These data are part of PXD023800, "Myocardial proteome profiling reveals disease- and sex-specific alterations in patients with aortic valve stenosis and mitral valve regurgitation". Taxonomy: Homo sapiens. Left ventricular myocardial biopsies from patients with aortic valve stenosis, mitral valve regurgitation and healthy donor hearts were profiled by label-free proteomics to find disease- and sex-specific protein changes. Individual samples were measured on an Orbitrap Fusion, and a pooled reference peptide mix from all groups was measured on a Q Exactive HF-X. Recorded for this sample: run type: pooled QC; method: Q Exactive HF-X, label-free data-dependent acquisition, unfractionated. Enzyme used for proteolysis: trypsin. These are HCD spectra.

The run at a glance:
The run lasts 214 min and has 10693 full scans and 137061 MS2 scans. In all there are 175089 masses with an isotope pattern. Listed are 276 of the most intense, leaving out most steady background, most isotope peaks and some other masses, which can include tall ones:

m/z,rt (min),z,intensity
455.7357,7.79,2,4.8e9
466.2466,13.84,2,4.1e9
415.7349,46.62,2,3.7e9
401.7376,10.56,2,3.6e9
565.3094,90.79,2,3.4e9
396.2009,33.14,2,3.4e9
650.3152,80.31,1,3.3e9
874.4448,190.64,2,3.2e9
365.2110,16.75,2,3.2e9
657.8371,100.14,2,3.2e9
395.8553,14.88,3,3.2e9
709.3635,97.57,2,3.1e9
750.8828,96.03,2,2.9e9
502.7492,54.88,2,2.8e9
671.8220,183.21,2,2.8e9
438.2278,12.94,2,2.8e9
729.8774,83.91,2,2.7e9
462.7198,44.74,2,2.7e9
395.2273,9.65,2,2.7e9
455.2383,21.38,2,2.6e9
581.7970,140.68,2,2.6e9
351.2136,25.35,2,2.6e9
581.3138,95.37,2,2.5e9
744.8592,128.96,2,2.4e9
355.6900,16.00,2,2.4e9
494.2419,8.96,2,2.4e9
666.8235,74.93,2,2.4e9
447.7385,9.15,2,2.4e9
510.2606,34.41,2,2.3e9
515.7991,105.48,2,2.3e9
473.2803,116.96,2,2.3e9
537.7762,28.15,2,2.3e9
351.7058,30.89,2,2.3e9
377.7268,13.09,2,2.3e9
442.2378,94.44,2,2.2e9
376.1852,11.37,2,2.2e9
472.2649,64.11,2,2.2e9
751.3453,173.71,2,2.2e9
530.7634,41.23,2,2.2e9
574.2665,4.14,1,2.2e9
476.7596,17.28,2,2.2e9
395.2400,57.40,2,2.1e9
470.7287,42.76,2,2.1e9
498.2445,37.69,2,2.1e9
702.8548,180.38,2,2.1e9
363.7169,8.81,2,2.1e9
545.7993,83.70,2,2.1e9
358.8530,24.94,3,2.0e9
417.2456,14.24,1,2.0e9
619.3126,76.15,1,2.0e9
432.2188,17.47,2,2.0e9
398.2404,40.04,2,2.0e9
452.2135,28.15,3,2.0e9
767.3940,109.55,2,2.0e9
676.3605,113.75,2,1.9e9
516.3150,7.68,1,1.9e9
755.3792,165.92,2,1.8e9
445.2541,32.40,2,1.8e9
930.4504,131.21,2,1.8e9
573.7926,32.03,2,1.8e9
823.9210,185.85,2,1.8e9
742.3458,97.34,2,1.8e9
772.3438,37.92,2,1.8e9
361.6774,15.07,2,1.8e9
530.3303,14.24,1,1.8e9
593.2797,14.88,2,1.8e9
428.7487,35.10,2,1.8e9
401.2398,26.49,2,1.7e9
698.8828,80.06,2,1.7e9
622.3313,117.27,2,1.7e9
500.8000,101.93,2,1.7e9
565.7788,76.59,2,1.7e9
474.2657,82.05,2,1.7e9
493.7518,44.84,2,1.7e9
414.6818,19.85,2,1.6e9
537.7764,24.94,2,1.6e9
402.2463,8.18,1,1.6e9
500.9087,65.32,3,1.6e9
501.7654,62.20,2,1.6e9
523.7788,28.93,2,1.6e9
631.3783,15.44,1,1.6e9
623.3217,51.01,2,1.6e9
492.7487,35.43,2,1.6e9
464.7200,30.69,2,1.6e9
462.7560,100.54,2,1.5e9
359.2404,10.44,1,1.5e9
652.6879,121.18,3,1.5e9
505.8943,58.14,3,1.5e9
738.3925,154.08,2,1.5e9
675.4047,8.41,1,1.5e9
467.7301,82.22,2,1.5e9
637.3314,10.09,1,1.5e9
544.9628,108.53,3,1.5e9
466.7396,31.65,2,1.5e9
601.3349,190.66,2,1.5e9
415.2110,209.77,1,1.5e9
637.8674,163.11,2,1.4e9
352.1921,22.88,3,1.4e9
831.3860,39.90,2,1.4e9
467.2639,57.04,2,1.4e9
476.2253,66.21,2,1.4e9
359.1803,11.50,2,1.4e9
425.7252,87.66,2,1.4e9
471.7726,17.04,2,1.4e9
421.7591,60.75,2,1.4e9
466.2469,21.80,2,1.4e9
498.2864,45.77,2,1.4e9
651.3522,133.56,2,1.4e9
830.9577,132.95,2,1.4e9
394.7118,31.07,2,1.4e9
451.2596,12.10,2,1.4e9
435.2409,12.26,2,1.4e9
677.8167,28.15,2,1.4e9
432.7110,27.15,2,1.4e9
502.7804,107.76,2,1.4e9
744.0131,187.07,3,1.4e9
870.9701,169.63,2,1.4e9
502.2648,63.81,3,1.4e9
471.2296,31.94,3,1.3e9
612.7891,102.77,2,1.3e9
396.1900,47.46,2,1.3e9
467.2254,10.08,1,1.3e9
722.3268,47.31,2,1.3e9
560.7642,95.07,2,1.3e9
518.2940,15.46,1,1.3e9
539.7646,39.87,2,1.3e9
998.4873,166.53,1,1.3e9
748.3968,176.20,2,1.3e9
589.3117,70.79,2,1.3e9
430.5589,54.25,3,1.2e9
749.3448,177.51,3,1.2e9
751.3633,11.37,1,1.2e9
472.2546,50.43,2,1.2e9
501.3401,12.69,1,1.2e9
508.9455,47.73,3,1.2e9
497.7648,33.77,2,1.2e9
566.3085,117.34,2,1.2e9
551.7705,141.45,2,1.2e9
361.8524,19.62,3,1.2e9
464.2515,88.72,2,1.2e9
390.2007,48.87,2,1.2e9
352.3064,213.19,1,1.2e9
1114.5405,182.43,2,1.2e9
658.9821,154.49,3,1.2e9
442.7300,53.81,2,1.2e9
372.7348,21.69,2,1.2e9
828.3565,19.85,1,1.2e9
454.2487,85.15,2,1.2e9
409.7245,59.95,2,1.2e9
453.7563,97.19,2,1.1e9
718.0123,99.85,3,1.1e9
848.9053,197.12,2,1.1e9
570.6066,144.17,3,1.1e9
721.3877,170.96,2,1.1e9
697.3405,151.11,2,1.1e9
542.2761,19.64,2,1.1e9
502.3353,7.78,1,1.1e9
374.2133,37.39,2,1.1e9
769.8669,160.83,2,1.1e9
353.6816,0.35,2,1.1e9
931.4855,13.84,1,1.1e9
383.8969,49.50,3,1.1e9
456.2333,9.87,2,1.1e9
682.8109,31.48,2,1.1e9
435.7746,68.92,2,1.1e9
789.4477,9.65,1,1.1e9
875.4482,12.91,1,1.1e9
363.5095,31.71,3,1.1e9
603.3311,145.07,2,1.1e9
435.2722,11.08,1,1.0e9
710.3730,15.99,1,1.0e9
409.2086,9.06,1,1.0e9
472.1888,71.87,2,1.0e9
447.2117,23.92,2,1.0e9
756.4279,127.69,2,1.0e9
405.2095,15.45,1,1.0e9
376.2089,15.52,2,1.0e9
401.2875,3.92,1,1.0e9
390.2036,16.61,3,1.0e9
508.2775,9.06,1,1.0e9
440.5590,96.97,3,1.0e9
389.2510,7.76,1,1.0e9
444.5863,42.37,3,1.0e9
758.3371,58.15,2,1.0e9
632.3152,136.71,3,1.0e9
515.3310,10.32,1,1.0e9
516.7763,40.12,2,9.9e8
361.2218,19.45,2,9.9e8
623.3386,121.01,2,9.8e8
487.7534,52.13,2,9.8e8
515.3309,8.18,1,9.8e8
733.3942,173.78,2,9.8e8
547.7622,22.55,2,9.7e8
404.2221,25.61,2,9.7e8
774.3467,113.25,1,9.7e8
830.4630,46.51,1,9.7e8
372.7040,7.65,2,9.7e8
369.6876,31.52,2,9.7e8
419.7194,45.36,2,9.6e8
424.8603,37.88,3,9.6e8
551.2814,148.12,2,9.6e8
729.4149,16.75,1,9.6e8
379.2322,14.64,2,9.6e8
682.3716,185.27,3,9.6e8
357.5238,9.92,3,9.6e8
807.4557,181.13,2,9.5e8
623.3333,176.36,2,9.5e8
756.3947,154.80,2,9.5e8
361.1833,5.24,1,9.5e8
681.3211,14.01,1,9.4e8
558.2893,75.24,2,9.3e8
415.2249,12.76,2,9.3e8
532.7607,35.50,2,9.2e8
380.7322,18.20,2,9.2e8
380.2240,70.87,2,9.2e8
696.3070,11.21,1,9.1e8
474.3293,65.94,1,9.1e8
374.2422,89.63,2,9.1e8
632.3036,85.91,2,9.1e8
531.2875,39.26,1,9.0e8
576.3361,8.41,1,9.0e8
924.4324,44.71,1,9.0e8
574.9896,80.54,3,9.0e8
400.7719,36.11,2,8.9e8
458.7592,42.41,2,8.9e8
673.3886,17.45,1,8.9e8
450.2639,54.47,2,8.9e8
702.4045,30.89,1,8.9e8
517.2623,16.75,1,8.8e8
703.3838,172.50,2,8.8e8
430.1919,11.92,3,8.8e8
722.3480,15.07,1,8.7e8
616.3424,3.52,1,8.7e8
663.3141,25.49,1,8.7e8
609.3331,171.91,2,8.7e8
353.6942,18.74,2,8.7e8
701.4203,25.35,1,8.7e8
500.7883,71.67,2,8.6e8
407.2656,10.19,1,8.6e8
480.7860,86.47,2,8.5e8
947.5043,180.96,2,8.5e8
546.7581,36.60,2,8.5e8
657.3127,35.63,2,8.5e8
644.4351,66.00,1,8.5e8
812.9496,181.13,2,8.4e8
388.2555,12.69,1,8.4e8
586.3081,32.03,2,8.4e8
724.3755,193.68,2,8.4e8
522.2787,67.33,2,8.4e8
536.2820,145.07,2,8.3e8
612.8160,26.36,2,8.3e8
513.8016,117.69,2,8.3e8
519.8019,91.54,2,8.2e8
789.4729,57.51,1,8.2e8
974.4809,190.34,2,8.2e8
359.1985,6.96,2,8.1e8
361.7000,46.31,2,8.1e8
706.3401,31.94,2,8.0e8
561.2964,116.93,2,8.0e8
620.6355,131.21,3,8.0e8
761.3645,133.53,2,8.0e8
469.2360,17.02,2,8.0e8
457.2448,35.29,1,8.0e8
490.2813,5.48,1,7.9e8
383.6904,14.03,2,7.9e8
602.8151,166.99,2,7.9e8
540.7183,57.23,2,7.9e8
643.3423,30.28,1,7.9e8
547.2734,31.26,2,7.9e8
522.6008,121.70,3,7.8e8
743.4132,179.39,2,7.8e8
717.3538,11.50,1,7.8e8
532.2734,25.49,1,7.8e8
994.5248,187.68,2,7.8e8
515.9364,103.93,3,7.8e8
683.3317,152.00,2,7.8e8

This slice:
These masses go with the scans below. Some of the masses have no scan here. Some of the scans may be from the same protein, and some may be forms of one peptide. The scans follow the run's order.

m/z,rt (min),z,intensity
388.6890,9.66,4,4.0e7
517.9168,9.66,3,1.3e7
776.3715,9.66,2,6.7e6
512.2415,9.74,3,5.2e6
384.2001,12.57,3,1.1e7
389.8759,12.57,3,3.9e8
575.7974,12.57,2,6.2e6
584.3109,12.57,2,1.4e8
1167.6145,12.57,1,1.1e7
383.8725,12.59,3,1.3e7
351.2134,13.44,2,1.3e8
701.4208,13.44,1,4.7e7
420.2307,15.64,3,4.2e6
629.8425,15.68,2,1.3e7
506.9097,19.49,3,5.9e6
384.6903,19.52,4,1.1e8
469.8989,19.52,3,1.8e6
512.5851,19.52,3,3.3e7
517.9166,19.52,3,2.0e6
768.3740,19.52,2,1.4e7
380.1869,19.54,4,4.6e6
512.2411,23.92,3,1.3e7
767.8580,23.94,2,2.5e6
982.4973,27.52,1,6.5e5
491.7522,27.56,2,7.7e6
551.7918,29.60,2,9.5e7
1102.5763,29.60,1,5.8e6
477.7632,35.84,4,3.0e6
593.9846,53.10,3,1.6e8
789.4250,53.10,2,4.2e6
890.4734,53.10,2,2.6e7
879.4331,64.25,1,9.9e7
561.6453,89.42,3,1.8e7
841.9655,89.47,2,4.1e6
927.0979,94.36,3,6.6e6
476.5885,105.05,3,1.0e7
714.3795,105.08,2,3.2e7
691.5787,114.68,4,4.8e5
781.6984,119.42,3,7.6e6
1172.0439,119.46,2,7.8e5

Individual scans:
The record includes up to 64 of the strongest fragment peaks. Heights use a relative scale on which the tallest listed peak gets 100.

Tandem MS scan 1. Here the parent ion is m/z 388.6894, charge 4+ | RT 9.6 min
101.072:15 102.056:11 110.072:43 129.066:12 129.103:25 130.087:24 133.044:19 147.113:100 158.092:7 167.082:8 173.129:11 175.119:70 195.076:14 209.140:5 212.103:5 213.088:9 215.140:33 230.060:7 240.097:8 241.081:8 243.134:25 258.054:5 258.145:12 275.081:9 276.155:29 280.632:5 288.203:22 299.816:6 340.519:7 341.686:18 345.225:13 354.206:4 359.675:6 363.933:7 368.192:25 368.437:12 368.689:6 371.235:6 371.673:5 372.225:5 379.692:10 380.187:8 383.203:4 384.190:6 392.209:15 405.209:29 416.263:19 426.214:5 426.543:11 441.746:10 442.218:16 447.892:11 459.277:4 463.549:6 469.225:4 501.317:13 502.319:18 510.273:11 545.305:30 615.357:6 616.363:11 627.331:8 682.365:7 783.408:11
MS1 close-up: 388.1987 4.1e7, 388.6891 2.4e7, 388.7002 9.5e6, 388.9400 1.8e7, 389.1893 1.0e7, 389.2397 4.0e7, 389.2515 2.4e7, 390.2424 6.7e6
Assigned peaks: 175.119 y1, 110.072 imm. H, 545.305 y4, 288.203 y2, 416.263 y3, 341.686 y5 2+, 101.072 a1, 392.209 y6 2+, 102.056 imm. E, 510.273 y8 2+, 783.408 y6, 441.746 y7 2+, 241.081 b2-NH3, 240.097 b2-H2O, 340.519 y8 3+, 158.092 y1-NH3, 682.365 y5, 384.190 precursor-H2O 4+, 383.203 y6-H2O 2+
Hits:
* QEQM(ox)HVTHEQIR | almost certain, 99%

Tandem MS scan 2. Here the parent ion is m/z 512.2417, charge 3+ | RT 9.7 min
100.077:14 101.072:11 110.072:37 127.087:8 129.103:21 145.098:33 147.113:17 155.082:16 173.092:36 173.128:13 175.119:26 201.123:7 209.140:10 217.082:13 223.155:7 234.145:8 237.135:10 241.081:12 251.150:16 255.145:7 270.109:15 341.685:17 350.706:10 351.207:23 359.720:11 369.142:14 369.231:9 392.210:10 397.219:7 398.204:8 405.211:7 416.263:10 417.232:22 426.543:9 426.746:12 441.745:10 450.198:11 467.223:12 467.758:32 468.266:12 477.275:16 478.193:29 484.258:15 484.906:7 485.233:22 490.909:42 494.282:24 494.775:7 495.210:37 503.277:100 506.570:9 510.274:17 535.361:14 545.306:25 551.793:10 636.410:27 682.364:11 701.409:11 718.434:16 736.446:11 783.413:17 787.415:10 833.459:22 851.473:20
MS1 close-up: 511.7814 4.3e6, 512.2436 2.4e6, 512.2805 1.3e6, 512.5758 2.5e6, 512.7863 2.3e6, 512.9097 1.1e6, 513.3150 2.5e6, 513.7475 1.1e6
Compared with scan 1, this peptide measures about 17.03 Da lighter. Recurring here: scan 1's y3, y4, y5, y5 2+, y6, y6 2+, y7 2+ and y8 2+.
Assigned peaks: 490.909 precursor-CH4SO 3+, 110.072 imm. H, 175.119 y1, 545.306 y4, 510.274 y8 2+, 341.685 y5 2+, 783.413 y6, 369.142 b3, 241.081 b2, 682.364 y5, 101.072 imm. Q, 392.210 y6 2+, 441.745 y7 2+, 416.263 y3, 506.570 precursor-NH3 3+
Hits:
* (pyro)-QEQM(ox)HVTHEQIR | almost certain, 99%

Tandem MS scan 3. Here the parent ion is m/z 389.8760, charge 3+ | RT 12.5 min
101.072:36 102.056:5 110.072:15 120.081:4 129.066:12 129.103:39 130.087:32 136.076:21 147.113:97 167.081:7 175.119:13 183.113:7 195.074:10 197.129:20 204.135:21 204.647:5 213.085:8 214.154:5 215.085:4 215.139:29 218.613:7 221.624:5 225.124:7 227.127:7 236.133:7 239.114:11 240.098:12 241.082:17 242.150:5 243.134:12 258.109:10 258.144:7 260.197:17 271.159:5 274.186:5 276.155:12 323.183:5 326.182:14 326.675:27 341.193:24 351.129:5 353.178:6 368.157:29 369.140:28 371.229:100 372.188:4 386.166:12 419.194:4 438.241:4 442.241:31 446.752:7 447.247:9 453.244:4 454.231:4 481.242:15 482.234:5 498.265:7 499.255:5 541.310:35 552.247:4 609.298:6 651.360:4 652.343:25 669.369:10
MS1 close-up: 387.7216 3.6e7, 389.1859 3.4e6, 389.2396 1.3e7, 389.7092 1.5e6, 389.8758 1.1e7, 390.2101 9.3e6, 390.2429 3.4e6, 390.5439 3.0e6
Assigned peaks: 147.113 y1, 129.103 y1-H2O, 101.072 a1, 541.310 y5, 130.087 y1-NH3, 442.241 y4, 368.157 b3-H2O, 369.140 b3-NH3, 326.675 y6-NH3 2+, 652.343 y6-NH3, 341.193 y3, 204.135 y2, 241.082 b2-NH3, 110.072 imm. H, 481.242 b4-H2O, 326.182 y6-H2O 2+, 240.098 b2-H2O, 386.166 b3, 239.114 int(TH), 669.369 y6, 258.109 b2, 447.247 y8-NH3 2+, 446.752 y8-H2O 2+, 609.298 b5-H2O, 271.159 y5 2+, 242.150 int(QI), 499.255 b4, 102.056 imm. E, 221.624 y4 2+, 214.154 int(QI-CO), 323.183 y3-H2O, 651.360 y6-H2O
Hits:
* QEQIQVTHGK | almost certain, 99%

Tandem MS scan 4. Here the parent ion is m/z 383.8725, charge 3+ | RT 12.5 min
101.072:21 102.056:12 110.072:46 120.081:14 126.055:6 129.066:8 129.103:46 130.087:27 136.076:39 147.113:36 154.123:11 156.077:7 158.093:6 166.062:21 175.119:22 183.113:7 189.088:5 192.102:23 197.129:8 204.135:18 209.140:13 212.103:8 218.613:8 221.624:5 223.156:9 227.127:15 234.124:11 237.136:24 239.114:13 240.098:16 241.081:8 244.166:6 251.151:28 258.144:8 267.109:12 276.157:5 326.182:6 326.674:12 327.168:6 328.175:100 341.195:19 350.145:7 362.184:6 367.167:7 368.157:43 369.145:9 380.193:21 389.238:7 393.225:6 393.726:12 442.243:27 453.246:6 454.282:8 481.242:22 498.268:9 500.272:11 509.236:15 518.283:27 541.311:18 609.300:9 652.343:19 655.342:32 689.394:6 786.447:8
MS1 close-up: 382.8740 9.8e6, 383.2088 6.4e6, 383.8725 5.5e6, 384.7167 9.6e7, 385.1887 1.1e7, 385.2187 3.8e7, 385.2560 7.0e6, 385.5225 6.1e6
Against scan 3, this peptide measures about 18.01 Da lighter. The peaks in common include that scan's y1, y2, y3, y4, y4 2+ and y5. Shifted by that mass: that scan's b2 to 240.098, b3 to 368.157, b4 to 481.242.
Assigned peaks: 110.072 imm. H, 129.103 y1-H2O, 368.157 b3, 147.113 y1, 442.243 y4, 130.087 y1-NH3, 481.242 b4, 101.072 a1, 652.343 y6-NH3, 341.195 y3, 204.135 y2, 541.311 y5, 240.098 b2, 326.674 y6-NH3 2+, 609.300 b5, 212.103 a2, 350.145 b3-H2O, 326.182 y6-H2O 2+, 453.246 a4, 221.624 y4 2+
Hits:
* QE(-h2o)QIQVTHGK | more likely than not, 75%

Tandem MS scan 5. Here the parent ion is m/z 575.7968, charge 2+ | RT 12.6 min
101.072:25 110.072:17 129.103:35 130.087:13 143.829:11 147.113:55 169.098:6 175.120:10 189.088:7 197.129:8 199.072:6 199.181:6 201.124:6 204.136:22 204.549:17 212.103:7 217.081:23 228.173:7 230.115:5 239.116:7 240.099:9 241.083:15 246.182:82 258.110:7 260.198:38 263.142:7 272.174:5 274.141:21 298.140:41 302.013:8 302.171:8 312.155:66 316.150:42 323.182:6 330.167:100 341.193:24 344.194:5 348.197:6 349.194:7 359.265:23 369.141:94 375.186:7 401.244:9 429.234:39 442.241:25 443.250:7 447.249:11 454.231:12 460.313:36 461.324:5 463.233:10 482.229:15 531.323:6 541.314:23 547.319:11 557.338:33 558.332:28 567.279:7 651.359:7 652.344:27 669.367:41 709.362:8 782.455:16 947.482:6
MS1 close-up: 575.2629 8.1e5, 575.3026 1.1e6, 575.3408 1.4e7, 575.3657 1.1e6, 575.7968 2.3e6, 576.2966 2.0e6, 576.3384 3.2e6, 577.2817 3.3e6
Against scan 3, this peptide measures about 17.03 Da lighter. The peaks in common include scan 3's y1, y2, y3, y4, y5 and y6. Shifted by that mass: scan 3's b2 to 241.083, b3 to 369.141, b4 to 482.229.
Assigned peaks: 369.141 b3, 147.113 y1, 669.367 y6, 129.103 y1-H2O, 652.344 y6-NH3, 101.072 imm. Q, 442.241 y4, 341.193 y3, 541.314 y5, 204.136 y2, 110.072 imm. H, 782.455 y7, 482.229 b4, 241.083 b2, 130.087 y1-NH3, 454.231 a4, 447.249 y8-NH3 2+, 709.362 b6, 651.359 y6-H2O, 567.279 precursor-NH3 2+, 323.182 y3-H2O
Hits:
* (pyro)-QEQIQVTHGK | almost certain, 99%

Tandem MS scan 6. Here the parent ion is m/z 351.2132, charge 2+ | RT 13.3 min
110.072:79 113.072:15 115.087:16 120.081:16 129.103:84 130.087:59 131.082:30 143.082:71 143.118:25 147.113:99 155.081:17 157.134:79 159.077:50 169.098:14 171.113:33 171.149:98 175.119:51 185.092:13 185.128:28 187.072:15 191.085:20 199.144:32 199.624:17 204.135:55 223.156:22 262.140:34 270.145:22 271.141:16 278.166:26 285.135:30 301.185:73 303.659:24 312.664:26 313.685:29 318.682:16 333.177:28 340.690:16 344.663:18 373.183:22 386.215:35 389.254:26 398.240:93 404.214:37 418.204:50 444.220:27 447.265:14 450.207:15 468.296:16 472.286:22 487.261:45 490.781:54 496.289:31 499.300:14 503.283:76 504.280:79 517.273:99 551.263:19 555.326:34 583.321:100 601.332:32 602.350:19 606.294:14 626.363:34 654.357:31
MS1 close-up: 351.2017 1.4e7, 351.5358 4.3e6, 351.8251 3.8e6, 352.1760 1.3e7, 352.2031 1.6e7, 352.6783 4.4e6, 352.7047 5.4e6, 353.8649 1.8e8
Assigned peaks: 147.113 y1, 171.149 a2, 129.103 y1-H2O, 503.283 y5, 130.087 y1-NH3, 404.214 y4, 262.140 y2, 199.144 b2, 333.177 y3, 602.350 y6
Hits:
* VVVAADK | almost certain, 99%
Another precursor seems to contribute: ASERPLPPGK/3 at m/z 351.20, with 159.077 b2, 204.135 y2, 301.185 y3, 398.240 y4, 444.220 b4, 654.357 b6

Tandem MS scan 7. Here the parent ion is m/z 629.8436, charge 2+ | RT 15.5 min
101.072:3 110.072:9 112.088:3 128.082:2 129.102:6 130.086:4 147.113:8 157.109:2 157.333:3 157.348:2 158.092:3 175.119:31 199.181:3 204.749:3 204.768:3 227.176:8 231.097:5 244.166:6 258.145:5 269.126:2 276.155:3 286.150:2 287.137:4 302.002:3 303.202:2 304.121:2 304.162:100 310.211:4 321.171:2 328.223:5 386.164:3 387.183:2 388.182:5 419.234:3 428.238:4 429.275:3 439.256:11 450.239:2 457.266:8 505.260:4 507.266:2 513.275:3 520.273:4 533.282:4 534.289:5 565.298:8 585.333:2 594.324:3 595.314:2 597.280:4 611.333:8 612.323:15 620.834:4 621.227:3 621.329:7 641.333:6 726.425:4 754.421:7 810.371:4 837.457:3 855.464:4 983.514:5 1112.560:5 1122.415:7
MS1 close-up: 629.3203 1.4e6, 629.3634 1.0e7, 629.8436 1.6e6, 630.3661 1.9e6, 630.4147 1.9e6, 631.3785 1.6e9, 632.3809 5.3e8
Assigned peaks: 147.113 y1, 754.421 b6, 621.329 precursor-NH3 2+, 129.102 y1-H2O, 641.333 b5, 258.145 y2-H2O, 983.514 b8, 1112.560 b9, 505.260 y4, 855.464 b7, 726.425 a6, 130.086 y1-NH3, 620.834 precursor-H2O 2+, 428.238 b7 2+, 276.155 y2, 419.234 b7-H2O 2+, 513.275 b4, 112.088 imm. R-NH3, 837.457 b7-H2O, 101.072 imm. Q, 286.150 b2, 321.171 b5 2+, 269.126 b2-NH3, 387.183 y3-NH3
Hits:
* REQVQITQEK | almost certain, 99%

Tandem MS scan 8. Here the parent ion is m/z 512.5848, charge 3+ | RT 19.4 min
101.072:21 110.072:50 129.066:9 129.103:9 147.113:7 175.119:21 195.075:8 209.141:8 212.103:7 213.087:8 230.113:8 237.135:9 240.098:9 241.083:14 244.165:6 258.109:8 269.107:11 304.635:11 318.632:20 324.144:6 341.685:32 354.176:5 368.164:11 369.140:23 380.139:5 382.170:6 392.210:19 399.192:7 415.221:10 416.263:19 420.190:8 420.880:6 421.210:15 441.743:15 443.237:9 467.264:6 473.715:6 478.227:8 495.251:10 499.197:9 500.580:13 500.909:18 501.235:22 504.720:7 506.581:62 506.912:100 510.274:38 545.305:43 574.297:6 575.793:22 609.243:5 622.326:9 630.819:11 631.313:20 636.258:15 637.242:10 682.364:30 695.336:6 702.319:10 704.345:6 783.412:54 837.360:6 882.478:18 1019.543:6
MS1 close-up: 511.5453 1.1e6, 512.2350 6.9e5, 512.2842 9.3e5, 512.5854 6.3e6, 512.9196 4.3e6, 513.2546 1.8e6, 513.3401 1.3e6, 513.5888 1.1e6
Compared with scan 1, this peptide measures about 16.00 Da lighter. Shared peaks include that scan's y3, y4, y5, y5 2+, y6, y6 2+, y7 2+ and y8 2+.
Assigned peaks: 506.912 precursor-NH3 3+, 506.581 precursor-H2O 3+, 783.412 y6, 110.072 imm. H, 545.305 y4, 510.274 y8 2+, 341.685 y5 2+, 682.364 y5, 369.140 b3-NH3, 575.793 y9 2+, 101.072 a1, 175.119 y1, 631.313 y10-NH3 2+, 318.632 b5-H2O 2+, 392.210 y6 2+, 416.263 y3, 882.478 y7, 441.743 y7 2+, 636.258 b5-H2O, 241.083 b2-NH3, 269.107 int(MH), 368.164 b6-H2O 2+, 630.819 y10-H2O 2+, 637.242 b5-NH3, 240.098 b2-H2O, 499.197 b4-H2O, 237.135 int(HV), 258.109 b2, 209.141 int(HV-CO), 230.113 a2, 704.345 y11 2+, 1019.543 y8, 695.336 y11-H2O 2+, 837.360 b7-NH3
Hits:
* QEQMHVTHEQIR | almost certain, 99%

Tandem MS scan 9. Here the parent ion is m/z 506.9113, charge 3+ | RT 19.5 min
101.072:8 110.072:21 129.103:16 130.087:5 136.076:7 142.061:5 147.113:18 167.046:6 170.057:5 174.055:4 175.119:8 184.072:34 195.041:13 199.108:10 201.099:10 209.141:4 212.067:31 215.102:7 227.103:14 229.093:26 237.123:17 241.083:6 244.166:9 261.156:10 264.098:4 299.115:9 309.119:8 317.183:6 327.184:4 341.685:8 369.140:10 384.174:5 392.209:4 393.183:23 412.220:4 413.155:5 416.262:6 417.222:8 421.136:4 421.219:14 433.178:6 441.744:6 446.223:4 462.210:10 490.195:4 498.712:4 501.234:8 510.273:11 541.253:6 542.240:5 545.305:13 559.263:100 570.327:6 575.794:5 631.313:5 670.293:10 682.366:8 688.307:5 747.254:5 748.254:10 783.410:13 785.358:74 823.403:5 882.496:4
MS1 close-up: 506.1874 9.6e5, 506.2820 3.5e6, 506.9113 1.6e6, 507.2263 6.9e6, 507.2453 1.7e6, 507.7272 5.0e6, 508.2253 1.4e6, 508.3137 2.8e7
Against scan 2, this peptide measures about 15.99 Da lighter. Recurring here: scan 2's y3, y4, y5, y5 2+, y6, y6 2+, y7 2+ and y8 2+.
Assigned peaks: 110.072 imm. H, 545.305 y4, 783.410 y6, 510.273 y8 2+, 369.140 b3, 341.685 y5 2+, 501.234 precursor-NH3 3+, 175.119 y1, 101.072 imm. Q, 682.366 y5, 441.744 y7 2+, 416.262 y3, 241.083 b2, 575.794 y9 2+, 631.313 y10-NH3 2+, 392.209 y6 2+
Hits:
* (pyro)-QEQMHVTHEQIR | almost certain, 99%

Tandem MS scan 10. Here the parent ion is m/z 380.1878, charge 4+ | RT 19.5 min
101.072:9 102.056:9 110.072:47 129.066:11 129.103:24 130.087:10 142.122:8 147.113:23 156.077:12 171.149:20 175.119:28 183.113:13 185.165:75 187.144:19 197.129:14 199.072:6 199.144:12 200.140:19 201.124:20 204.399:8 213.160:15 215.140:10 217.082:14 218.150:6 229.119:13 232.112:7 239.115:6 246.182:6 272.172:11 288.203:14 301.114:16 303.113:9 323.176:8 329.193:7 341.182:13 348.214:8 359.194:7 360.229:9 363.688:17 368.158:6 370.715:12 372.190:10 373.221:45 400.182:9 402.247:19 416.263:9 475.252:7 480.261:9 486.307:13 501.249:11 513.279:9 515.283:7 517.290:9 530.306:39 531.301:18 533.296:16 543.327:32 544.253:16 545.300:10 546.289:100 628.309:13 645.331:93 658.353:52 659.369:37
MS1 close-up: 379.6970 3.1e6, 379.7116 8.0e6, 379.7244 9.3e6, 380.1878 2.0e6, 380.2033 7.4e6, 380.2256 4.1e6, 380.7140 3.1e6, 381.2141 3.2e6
Assigned peaks: 110.072 imm. H, 175.119 y1, 288.203 y2, 545.300 y4, 416.263 y3, 101.072 a1, 102.056 imm. E, 368.158 b9 3+
Hits:
* QEQMHVT(-h2o)HEQIR | less likely, 20%
* QE(-h2o)QMHVTHEQIR | less likely, 15%
Same sequence; the site is what is uncertain.

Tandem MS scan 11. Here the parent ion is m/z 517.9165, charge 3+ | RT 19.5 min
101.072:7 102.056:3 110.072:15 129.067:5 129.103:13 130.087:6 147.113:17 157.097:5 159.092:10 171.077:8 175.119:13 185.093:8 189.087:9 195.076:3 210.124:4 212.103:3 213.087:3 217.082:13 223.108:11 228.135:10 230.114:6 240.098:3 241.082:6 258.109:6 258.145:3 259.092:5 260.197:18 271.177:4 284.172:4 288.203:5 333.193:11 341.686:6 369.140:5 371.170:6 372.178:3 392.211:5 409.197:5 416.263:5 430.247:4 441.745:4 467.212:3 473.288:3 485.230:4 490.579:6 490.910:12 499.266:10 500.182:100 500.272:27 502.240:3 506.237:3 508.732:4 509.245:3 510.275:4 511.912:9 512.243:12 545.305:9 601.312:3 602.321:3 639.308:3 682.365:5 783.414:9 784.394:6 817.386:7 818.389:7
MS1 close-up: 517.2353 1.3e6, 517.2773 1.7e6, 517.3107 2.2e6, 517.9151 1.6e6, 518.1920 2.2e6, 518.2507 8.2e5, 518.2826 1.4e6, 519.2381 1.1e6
The same neutral mass as scan 1, in a different charge state, but 10 min later. The peaks in common include that scan's y3, y4, y5, y5 2+, y6, y6 2+, y7 2+ and y8 2+.
Assigned peaks: 110.072 imm. H, 175.119 y1, 512.243 precursor-NH3 3+, 545.305 y4, 783.414 y6, 511.912 precursor-H2O 3+, 101.072 a1, 258.109 b2, 341.686 y5 2+, 230.114 a2, 241.082 b2-NH3, 682.365 y5, 288.203 y2, 392.211 y6 2+, 369.140 b3-NH3, 416.263 y3, 510.275 y8 2+, 271.177 y2-NH3, 441.745 y7 2+, 240.098 b2-H2O, 639.308 y10-NH3 2+, 102.056 imm. E
Hits:
* QEQM(ox)HVTHEQIR | almost certain, 99%

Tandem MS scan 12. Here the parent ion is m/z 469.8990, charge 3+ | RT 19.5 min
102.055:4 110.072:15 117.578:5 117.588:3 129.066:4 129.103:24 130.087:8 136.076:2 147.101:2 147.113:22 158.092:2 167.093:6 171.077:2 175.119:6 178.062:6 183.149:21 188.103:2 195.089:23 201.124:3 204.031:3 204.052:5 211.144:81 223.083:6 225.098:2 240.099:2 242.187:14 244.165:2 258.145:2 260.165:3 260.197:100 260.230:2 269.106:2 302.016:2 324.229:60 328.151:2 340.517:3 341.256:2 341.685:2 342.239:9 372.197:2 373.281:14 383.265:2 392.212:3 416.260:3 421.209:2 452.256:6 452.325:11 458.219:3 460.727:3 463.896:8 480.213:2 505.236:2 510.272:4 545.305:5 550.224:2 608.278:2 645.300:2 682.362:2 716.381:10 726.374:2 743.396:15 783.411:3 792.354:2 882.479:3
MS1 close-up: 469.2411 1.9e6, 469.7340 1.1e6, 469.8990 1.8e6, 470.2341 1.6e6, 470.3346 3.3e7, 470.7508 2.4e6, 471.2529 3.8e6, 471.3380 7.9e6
Relative to scan 8, the neutral mass is about 128.06 Da lighter. The two peak together, so the shorter may have broken off the longer in the ion source. Recurring here: that scan's y3, y4, y5, y5 2+, y6, y6 2+, y7 and y8 2+.
Assigned peaks: 110.072 imm. H, 463.896 precursor-H2O 3+, 175.119 y1, 545.305 y4, 510.272 y8 2+, 102.055 a1, 416.260 y3, 882.479 y7, 783.411 y6, 340.517 y8 3+, 392.212 y6 2+, 240.099 b2-H2O, 341.685 y5 2+, 608.278 b10-H2O 2+, 682.362 y5, 158.092 y1-NH3
Hits:
* EQMHVTHEQIR | highly likely, 90%

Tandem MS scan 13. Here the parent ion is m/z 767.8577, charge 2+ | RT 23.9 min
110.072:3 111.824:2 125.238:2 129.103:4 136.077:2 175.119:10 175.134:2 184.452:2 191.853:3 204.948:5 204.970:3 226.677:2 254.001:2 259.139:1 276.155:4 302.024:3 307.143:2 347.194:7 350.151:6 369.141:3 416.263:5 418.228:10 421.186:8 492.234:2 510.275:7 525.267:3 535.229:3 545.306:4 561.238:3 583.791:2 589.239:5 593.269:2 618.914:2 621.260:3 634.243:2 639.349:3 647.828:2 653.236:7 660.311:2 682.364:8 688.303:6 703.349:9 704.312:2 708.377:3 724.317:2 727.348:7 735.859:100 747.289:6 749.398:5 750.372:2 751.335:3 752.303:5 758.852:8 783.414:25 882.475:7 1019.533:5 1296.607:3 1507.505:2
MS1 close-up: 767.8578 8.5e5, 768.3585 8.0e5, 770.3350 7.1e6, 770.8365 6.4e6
The same neutral mass as scan 2, at another charge, but 14 min later. The peaks in common include scan 2's b3, y1, y3, y4, y5, y6 and y8 2+.
Assigned peaks: 735.859 precursor-CH4SO 2+, 783.414 y6, 175.119 y1, 758.852 precursor-H2O 2+, 682.364 y5, 653.236 b5, 882.475 y7, 510.275 y8 2+, 688.303 b6-CH4SO, 416.263 y3, 1019.533 y8, 752.303 b6, 589.239 b5-CH4SO, 545.306 y4, 369.141 b3, 1296.607 b11-CH4SO, 110.072 imm. H, 583.791 y9 2+
Hits:
* (pyro)-QEQM(ox)HVTHEQIR | almost certain, 99%

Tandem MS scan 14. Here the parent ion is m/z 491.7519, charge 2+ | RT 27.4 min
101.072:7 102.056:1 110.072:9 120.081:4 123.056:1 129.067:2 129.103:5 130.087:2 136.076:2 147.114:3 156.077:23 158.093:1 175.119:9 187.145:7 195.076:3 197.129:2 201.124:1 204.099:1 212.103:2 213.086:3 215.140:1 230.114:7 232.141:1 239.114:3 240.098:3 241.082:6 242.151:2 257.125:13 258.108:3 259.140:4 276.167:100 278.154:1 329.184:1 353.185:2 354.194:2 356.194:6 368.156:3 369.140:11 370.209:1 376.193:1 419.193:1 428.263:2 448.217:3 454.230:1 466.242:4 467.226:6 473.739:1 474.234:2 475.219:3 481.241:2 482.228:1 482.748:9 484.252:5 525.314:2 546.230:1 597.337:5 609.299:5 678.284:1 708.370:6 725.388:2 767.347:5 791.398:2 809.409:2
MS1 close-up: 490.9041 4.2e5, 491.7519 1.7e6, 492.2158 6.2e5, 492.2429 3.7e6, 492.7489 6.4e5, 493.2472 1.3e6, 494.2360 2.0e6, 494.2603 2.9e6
Compared with scan 3, the neutral mass is about 185.12 Da lighter. Shared peaks include that scan's b2. Shifted by that mass: scan 3's y3 to 156.077 (y1 here), y4 to 257.125 (y2 here), y5 to 356.194 (y3 here), y6 to 484.252 (y4 here).
Assigned peaks: 156.077 y1, 257.125 y2, 369.140 b3-NH3, 482.748 precursor-H2O 2+, 110.072 imm. H, 101.072 a1, 230.114 a2, 467.226 y4-NH3, 708.370 b6-H2O, 241.082 b2-NH3, 356.194 y3, 484.252 y4, 609.299 b5-H2O, 597.337 y5, 466.242 y4-H2O, 239.114 y2-H2O, 240.098 b2-H2O, 258.108 b2, 368.156 b3-H2O, 481.241 b4-H2O, 354.194 y6-H2O 2+, 725.388 y6, 242.151 int(QI), 809.409 b7-H2O, 370.209 int(QIQ), 102.056 imm. E, 482.228 b4-NH3, 329.184 int(QVT), 201.124 int(VT)
Hits:
* QEQIQVTH | almost certain, 99%

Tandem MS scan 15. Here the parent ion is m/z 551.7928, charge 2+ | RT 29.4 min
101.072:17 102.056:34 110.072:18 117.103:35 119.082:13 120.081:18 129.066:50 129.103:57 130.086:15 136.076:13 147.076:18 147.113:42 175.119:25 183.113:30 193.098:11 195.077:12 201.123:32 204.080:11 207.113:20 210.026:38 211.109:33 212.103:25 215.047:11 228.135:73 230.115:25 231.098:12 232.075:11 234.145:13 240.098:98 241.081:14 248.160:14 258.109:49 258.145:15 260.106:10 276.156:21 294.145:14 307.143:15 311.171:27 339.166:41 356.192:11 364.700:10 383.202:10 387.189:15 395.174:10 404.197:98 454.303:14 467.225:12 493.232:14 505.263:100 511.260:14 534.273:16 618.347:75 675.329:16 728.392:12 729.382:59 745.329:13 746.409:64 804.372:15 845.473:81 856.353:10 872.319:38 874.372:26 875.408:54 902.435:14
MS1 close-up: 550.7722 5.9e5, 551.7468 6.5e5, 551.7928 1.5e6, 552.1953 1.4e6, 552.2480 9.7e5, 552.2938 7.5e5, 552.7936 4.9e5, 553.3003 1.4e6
Relative to scan 7, this peptide measures about 156.10 Da lighter. The peaks in common include that scan's y1, y2 and y4.
Assigned peaks: 505.263 y4, 240.098 b2-H2O, 845.473 y7, 618.347 y5, 228.135 int(QV), 746.409 y6, 729.382 y6-NH3, 129.103 y1-H2O, 258.109 b2, 147.113 y1, 339.166 b3-H2O, 102.056 a1, 230.115 a2, 276.156 y2, 101.072 imm. Q, 387.189 y3-NH3, 130.086 y1-NH3, 258.145 y2-H2O, 241.081 b2-NH3, 467.225 b4-H2O, 728.392 y6-H2O, 356.192 int(QVQ), 364.700 y6-H2O 2+
Hits:
* EQVQITQEK | almost certain, 99%

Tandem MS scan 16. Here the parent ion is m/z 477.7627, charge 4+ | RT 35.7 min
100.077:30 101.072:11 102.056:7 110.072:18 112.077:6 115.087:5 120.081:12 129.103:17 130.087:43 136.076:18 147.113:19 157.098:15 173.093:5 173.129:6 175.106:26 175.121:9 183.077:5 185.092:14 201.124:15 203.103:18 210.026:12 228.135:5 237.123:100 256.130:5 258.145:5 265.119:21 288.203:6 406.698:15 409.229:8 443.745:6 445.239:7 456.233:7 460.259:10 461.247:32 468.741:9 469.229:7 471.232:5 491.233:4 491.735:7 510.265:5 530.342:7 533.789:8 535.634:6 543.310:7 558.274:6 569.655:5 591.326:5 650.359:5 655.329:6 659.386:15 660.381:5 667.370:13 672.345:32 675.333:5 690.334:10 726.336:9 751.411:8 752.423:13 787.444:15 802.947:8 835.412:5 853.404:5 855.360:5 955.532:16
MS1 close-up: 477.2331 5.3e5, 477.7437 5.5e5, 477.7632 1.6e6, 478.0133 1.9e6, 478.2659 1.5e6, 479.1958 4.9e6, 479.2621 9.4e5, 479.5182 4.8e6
Assigned peaks: 130.087 y1-NH3, 175.106 a2, 147.113 y1, 110.072 imm. H, 203.103 b2, 129.103 y1-H2O, 955.532 y8, 787.444 y6, 659.386 y5, 185.092 b2-H2O, 752.423 y13 2+, 667.370 y11 2+, 101.072 imm. Q, 468.741 b9-NH3 2+, 533.789 y9-NH3 2+, 802.947 y14 2+, 102.056 imm. E, 530.342 y4, 535.634 y14 3+
Hits:
* TTTTAVHIQPAQEQVRK | almost certain, 99%

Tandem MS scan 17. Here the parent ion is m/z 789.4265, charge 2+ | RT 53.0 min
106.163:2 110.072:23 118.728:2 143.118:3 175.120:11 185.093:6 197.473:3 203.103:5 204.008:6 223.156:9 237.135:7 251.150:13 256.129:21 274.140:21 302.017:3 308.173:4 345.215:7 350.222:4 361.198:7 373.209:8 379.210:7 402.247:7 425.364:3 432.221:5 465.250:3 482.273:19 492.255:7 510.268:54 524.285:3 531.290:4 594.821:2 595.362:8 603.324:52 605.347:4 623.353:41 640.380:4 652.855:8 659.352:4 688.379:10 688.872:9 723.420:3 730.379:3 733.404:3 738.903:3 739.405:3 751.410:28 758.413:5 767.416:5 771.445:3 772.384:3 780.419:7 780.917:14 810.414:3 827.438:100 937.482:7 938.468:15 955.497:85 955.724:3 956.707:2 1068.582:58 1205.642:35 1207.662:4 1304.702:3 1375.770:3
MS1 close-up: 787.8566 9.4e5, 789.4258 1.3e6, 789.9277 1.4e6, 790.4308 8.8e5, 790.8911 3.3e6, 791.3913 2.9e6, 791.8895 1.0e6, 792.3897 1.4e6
Assigned peaks: 827.438 y7, 955.497 y8, 1068.582 y9, 510.268 b5, 603.324 y10 2+, 623.353 b6, 1205.642 y10, 751.410 b7, 110.072 imm. H, 256.129 b3-H2O, 274.140 b3, 482.273 a5, 938.468 y8-NH3, 780.917 precursor-NH3 2+, 251.150 int(HI), 175.120 y1, 688.379 y12 2+, 223.156 int(HI-CO), 652.855 y11 2+, 595.362 a6, 373.209 b4, 937.482 y8-H2O, 345.215 a4, 237.135 int(VH), 379.210 int(HIQ), 492.255 b5-H2O, 402.247 y3, 780.419 precursor-H2O 2+, 185.093 b2-H2O, 203.103 b2, 605.347 b6-H2O, 308.173 int(AVH), 659.352 y5, 531.290 y4, 350.222 int(VHI), 1304.702 y11, 524.285 b10 2+, 730.379 y6, 723.420 a7, 739.405 y13 2+ isotope, 733.404 b7-H2O, 810.414 y7-NH3, 738.903 y13 2+
Hits:
* TTAVHIQPAQEQVR | almost certain, 99%

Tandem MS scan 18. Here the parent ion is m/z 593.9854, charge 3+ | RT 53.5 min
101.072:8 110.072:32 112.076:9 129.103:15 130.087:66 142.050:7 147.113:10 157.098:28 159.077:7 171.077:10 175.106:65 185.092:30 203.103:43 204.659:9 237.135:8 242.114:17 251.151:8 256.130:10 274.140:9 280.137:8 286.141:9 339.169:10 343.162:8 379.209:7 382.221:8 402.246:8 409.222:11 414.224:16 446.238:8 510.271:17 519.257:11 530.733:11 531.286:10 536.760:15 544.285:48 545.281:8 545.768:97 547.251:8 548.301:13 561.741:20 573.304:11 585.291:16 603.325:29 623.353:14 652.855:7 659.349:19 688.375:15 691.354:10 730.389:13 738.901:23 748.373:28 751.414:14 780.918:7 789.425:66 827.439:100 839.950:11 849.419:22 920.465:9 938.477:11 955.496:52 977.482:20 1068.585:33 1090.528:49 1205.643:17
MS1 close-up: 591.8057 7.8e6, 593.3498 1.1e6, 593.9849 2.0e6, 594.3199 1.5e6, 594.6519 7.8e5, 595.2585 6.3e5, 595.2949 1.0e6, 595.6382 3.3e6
Against scan 16, this peptide measures about 128.09 Da lighter. Shared peaks include that scan's b2. Shifted by that mass, divided by the ion's charge: that scan's y4 to 402.246 (y3 here), y5 to 531.286 (y4 here), y6 to 659.349 (y5 here), y8 to 827.439 (y7 here), y11 2+ to 603.325 (y10 2+ here).
Assigned peaks: 827.439 y7, 789.425 y14 2+, 175.106 a2, 955.496 y8, 203.103 b2, 1068.585 y9, 110.072 imm. H, 185.092 b2-H2O, 603.325 y10 2+, 738.901 y13 2+, 659.349 y5, 1205.643 y10, 414.224 y7 2+, 688.375 y12 2+, 730.389 y6, 409.222 int(TAVH), 938.477 y8-NH3, 839.950 y15 2+, 256.130 int(TTA-H2O), 531.286 y4, 286.141 b3-H2O, 274.140 int(TTA), 251.151 int(HI), 237.135 int(VH), 101.072 imm. Q, 402.246 y3, 780.918 y14-NH3 2+, 652.855 y11 2+, 379.209 int(HIQ)
Hits:
* TTTTAVHIQPAQEQVR | almost certain, 99%

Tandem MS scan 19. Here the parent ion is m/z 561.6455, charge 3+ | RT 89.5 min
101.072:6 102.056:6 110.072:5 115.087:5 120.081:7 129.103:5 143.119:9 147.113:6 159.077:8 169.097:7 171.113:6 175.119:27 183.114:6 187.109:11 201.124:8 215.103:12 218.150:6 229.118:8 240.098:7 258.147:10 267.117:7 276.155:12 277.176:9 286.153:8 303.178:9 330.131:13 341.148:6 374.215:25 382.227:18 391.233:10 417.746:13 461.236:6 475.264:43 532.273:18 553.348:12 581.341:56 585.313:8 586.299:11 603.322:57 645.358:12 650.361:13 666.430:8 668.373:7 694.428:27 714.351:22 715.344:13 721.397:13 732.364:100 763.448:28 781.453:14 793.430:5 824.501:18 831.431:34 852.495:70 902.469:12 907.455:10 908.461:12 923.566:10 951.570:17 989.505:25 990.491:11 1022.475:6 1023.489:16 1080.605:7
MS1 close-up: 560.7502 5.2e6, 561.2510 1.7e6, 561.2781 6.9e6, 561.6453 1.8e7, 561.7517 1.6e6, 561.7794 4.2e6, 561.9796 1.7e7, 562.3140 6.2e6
Assigned peaks: 732.364 y6, 852.495 b8, 603.322 y5, 581.341 b5, 475.264 y4, 831.431 y7, 763.448 b7-H2O, 175.119 y1, 694.428 b6, 989.505 y9, 374.215 y3, 714.351 y6-H2O, 382.227 b7-H2O 2+, 824.501 a8, 951.570 b9, 781.453 b7, 715.344 y6-NH3, 417.746 b8-H2O 2+, 553.348 a5, 902.469 y8, 586.299 y5-NH3, 258.147 int(SAV), 391.233 b7 2+, 923.566 a9, 303.178 y2, 143.119 int(AV-CO), 585.313 y5-H2O, 201.124 int(IS), 286.153 y2-NH3, 666.430 a6, 159.077 int(SA), 229.118 int(VE), 1080.605 b10, 183.114 int(IS-H2O), 101.072 imm. Q, 102.056 imm. E, 171.113 int(AV)
Hits:
* VREPVISAVEQTAQR | almost certain, 99%

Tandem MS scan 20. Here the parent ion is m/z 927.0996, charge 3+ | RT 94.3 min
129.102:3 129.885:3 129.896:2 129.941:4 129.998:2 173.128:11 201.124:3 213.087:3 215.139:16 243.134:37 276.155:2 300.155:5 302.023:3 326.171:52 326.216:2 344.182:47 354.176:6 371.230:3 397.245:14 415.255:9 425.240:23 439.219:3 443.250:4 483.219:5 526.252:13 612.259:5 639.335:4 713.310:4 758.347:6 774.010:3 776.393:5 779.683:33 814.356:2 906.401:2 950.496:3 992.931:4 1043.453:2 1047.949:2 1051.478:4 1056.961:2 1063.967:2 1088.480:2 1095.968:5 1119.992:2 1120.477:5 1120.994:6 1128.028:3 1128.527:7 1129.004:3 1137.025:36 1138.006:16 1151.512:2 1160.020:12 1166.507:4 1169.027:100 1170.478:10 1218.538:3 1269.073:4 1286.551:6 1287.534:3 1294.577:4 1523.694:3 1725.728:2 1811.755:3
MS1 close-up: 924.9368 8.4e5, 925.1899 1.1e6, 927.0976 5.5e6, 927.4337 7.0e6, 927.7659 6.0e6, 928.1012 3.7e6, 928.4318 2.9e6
Assigned peaks: 1169.027 y20 2+, 326.171 b3-H2O, 344.182 b3, 243.134 b2, 1137.025 y20-CH4SO 2+, 425.240 b4-H2O, 215.139 a2, 526.252 y4, 1160.020 y20-H2O 2+, 173.128 int(TV-CO), 415.255 a4, 354.176 int(PGAQ), 1120.477 y19 2+, 483.219 int(PGAQE), 776.393 y6, 612.259 int(PGAQEE), 1051.478 y8, 1166.507 y9, 1269.073 y22 2+, 443.250 b4, 639.335 y5, 1294.577 y10, 1218.538 y21 2+, 129.102 y1-H2O, 439.219 y3, 201.124 int(TV), 1523.694 y12, 1047.949 y17-NH3 2+, 906.401 y7-NH3, 276.155 y2
Hits:
* LETVPGAQEETTTQQDQM(ox)HLSYEK | almost certain, 99%

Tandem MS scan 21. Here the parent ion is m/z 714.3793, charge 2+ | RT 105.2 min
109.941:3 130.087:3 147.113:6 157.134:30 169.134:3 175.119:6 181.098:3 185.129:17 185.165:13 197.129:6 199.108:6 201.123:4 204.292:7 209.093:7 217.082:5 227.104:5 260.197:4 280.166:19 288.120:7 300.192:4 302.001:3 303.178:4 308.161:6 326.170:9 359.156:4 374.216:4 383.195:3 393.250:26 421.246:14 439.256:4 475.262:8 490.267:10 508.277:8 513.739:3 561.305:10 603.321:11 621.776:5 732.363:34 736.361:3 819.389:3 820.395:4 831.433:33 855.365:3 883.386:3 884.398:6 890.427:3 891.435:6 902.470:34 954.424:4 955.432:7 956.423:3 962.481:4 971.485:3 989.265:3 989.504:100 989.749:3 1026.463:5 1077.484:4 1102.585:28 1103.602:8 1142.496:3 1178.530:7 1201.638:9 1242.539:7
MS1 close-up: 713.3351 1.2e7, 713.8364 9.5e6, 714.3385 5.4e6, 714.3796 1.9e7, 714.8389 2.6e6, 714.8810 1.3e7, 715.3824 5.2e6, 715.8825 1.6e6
Compared with scan 19, the neutral mass is about 255.17 Da lighter. Shared peaks include that scan's y2, y3, y4, y5, y6, y7, y8 and y9. Shifted by that mass: scan 19's b5 to 326.170 (b3 here), b6 to 439.256 (b4 here).
Assigned peaks: 989.504 y9, 732.363 y6, 902.470 y8, 831.433 y7, 1102.585 y10, 421.246 b4-H2O, 603.321 y5, 326.170 b3, 475.262 y4, 508.277 b5-H2O, 209.093 b2-H2O, 308.161 b3-H2O, 175.119 y1, 199.108 a2, 197.129 int(PV), 227.104 b2, 374.216 y3, 201.123 int(IS), 359.156 int(EQT), 300.192 int(VIS), 439.256 b4, 303.178 y2, 971.485 y9-H2O, 169.134 int(PV-CO)
Hits:
* EPVISAVEQTAQR | almost certain, 99%

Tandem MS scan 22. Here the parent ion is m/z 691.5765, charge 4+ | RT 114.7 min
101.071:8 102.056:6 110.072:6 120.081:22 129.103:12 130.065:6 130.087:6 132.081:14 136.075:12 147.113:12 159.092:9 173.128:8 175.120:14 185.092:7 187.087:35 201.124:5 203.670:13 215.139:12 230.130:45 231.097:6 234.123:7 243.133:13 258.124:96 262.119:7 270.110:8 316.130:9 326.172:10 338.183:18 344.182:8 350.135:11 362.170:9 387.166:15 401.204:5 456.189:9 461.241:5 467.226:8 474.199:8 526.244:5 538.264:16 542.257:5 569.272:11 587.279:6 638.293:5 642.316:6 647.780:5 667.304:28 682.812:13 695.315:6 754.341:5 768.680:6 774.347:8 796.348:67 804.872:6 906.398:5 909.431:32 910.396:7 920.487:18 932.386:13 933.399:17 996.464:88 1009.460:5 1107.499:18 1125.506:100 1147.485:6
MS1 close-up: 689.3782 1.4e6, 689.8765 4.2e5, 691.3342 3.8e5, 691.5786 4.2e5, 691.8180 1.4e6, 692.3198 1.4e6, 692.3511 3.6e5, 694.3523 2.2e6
Relative to scan 20, the neutral mass is about 16.00 Da lighter. The peaks in common include that scan's b2, b3 and y4.
Assigned peaks: 796.348 y13-NH3 2+, 243.133 b2, 215.139 a2, 136.075 imm. Y, 129.103 y1-H2O, 147.113 y1, 326.172 b3-H2O, 774.347 y20 3+, 101.071 imm. Q, 344.182 b3, 110.072 imm. H, 102.056 imm. E, 130.087 y1-NH3, 695.315 y11-NH3 2+, 804.872 y13 2+, 754.341 y12 2+, 526.244 y4
Hits:
* LETVPGAQEETTTQQDQMHLSYEK | highly likely, 90%

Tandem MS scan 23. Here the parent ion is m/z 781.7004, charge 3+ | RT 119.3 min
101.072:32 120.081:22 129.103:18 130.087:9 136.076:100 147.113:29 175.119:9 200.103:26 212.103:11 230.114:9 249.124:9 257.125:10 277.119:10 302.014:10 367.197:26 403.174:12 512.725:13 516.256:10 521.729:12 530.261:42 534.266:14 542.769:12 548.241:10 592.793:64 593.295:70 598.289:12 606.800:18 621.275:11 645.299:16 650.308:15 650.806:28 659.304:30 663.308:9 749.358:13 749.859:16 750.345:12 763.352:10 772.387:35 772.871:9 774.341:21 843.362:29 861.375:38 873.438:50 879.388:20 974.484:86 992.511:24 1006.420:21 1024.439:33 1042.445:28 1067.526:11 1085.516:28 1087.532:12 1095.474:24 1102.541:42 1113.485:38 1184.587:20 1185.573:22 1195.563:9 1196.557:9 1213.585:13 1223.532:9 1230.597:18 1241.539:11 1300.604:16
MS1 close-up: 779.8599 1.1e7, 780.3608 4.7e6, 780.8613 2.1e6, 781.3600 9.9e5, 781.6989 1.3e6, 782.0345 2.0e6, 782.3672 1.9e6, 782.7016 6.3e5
Assigned peaks: 136.076 imm. Y, 974.484 y8, 873.438 y7, 530.261 y4, 1102.541 y9, 1113.485 b10, 861.375 b8-H2O, 772.387 y6, 1024.439 b9-H2O, 101.072 imm. Q, 659.304 y5, 147.113 y1, 1085.516 y9-NH3, 1042.445 b9, 367.197 y3, 200.103 int(AQ), 1095.474 b10-H2O, 774.341 b7-H2O, 879.388 b8, 606.800 y10-H2O 2+, 129.103 y1-H2O, 1230.597 y10, 645.299 b6-H2O, 534.266 b5, 1213.585 y10-NH3, 512.725 b9-H2O 2+, 542.769 y9-H2O 2+, 403.174 b4-H2O, 521.729 b9 2+, 212.103 int(QT-H2O), 621.275 b11 2+, 1241.539 b11, 516.256 b5-H2O, 257.125 y4-NH3 2+, 548.241 b10-H2O 2+, 1223.532 b11-H2O, 130.087 y1-NH3, 663.308 b6, 230.114 int(QT)
Hits:
* EPGHLEESYAQQTTLEYGYK | almost certain, 99%

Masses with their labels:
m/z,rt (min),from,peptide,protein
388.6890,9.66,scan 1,QEQM(ox)HVTHEQIR,TTN
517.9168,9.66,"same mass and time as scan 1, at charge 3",QEQM(ox)HVTHEQIR,TTN
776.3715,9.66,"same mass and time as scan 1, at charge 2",QEQM(ox)HVTHEQIR,TTN
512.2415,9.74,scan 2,(pyro)-QEQM(ox)HVTHEQIR,TTN
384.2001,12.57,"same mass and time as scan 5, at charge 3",(pyro)-QEQIQVTHGK,TTN
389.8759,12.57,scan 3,QEQIQVTHGK,TTN
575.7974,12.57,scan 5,(pyro)-QEQIQVTHGK,TTN
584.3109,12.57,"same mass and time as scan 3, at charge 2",QEQIQVTHGK,TTN
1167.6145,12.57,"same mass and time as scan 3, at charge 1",QEQIQVTHGK,TTN
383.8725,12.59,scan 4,QE(-h2o)QIQVTHGK (uncertain),"TTN, if the peptide is right"
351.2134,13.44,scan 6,VVVAADK,TTN
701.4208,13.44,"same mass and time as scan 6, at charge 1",VVVAADK,TTN
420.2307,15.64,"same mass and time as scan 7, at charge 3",REQVQITQEK,TTN
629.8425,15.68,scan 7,REQVQITQEK,TTN
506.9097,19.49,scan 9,(pyro)-QEQMHVTHEQIR,TTN
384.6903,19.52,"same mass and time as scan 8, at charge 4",QEQMHVTHEQIR,TTN
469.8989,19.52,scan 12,EQMHVTHEQIR,TTN
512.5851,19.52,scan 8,QEQMHVTHEQIR,TTN
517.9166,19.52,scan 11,QEQM(ox)HVTHEQIR,TTN
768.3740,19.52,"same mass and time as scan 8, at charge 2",QEQMHVTHEQIR,TTN
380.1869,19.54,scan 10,QEQMHVT(-h2o)HEQIR (only a guess),"TTN, if the peptide is right"
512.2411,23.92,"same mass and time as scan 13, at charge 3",(pyro)-QEQM(ox)HVTHEQIR,TTN
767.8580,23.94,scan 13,(pyro)-QEQM(ox)HVTHEQIR,TTN
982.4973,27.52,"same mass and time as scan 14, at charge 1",QEQIQVTH,TTN
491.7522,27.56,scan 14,QEQIQVTH,TTN
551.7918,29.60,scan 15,EQVQITQEK,TTN
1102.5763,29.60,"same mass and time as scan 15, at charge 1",EQVQITQEK,TTN
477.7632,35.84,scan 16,TTTTAVHIQPAQEQVRK,TTN
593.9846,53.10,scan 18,TTTTAVHIQPAQEQVR,TTN
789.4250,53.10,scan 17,TTAVHIQPAQEQVR,TTN
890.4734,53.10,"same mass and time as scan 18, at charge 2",TTTTAVHIQPAQEQVR,TTN
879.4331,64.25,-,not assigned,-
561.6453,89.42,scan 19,VREPVISAVEQTAQR,TTN
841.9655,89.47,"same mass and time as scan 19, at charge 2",VREPVISAVEQTAQR,TTN
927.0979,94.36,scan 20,LETVPGAQEETTTQQDQM(ox)HLSYEK,TTN
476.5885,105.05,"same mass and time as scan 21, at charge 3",EPVISAVEQTAQR,TTN
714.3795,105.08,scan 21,EPVISAVEQTAQR,TTN
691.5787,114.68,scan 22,LETVPGAQEETTTQQDQMHLSYEK,TTN
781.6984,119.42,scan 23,EPGHLEESYAQQTTLEYGYK,TTN
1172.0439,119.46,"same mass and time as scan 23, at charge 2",EPGHLEESYAQQTTLEYGYK,TTN

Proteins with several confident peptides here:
- Scans 1, 2, 3, 5, 6, 7, 8, 9, 11, 12, 13, 14, 15, 16, 17, 18, 19, 20, 21, 22 and 23: 14 peptides of Titin (TTN, Q8WZ42). These scans cover residues 438-469, 479-485, 503-514, 577-600, 637-646, 683-692 and 719-738 of its 34350 residues. Scans 4 and 10 may belong here too.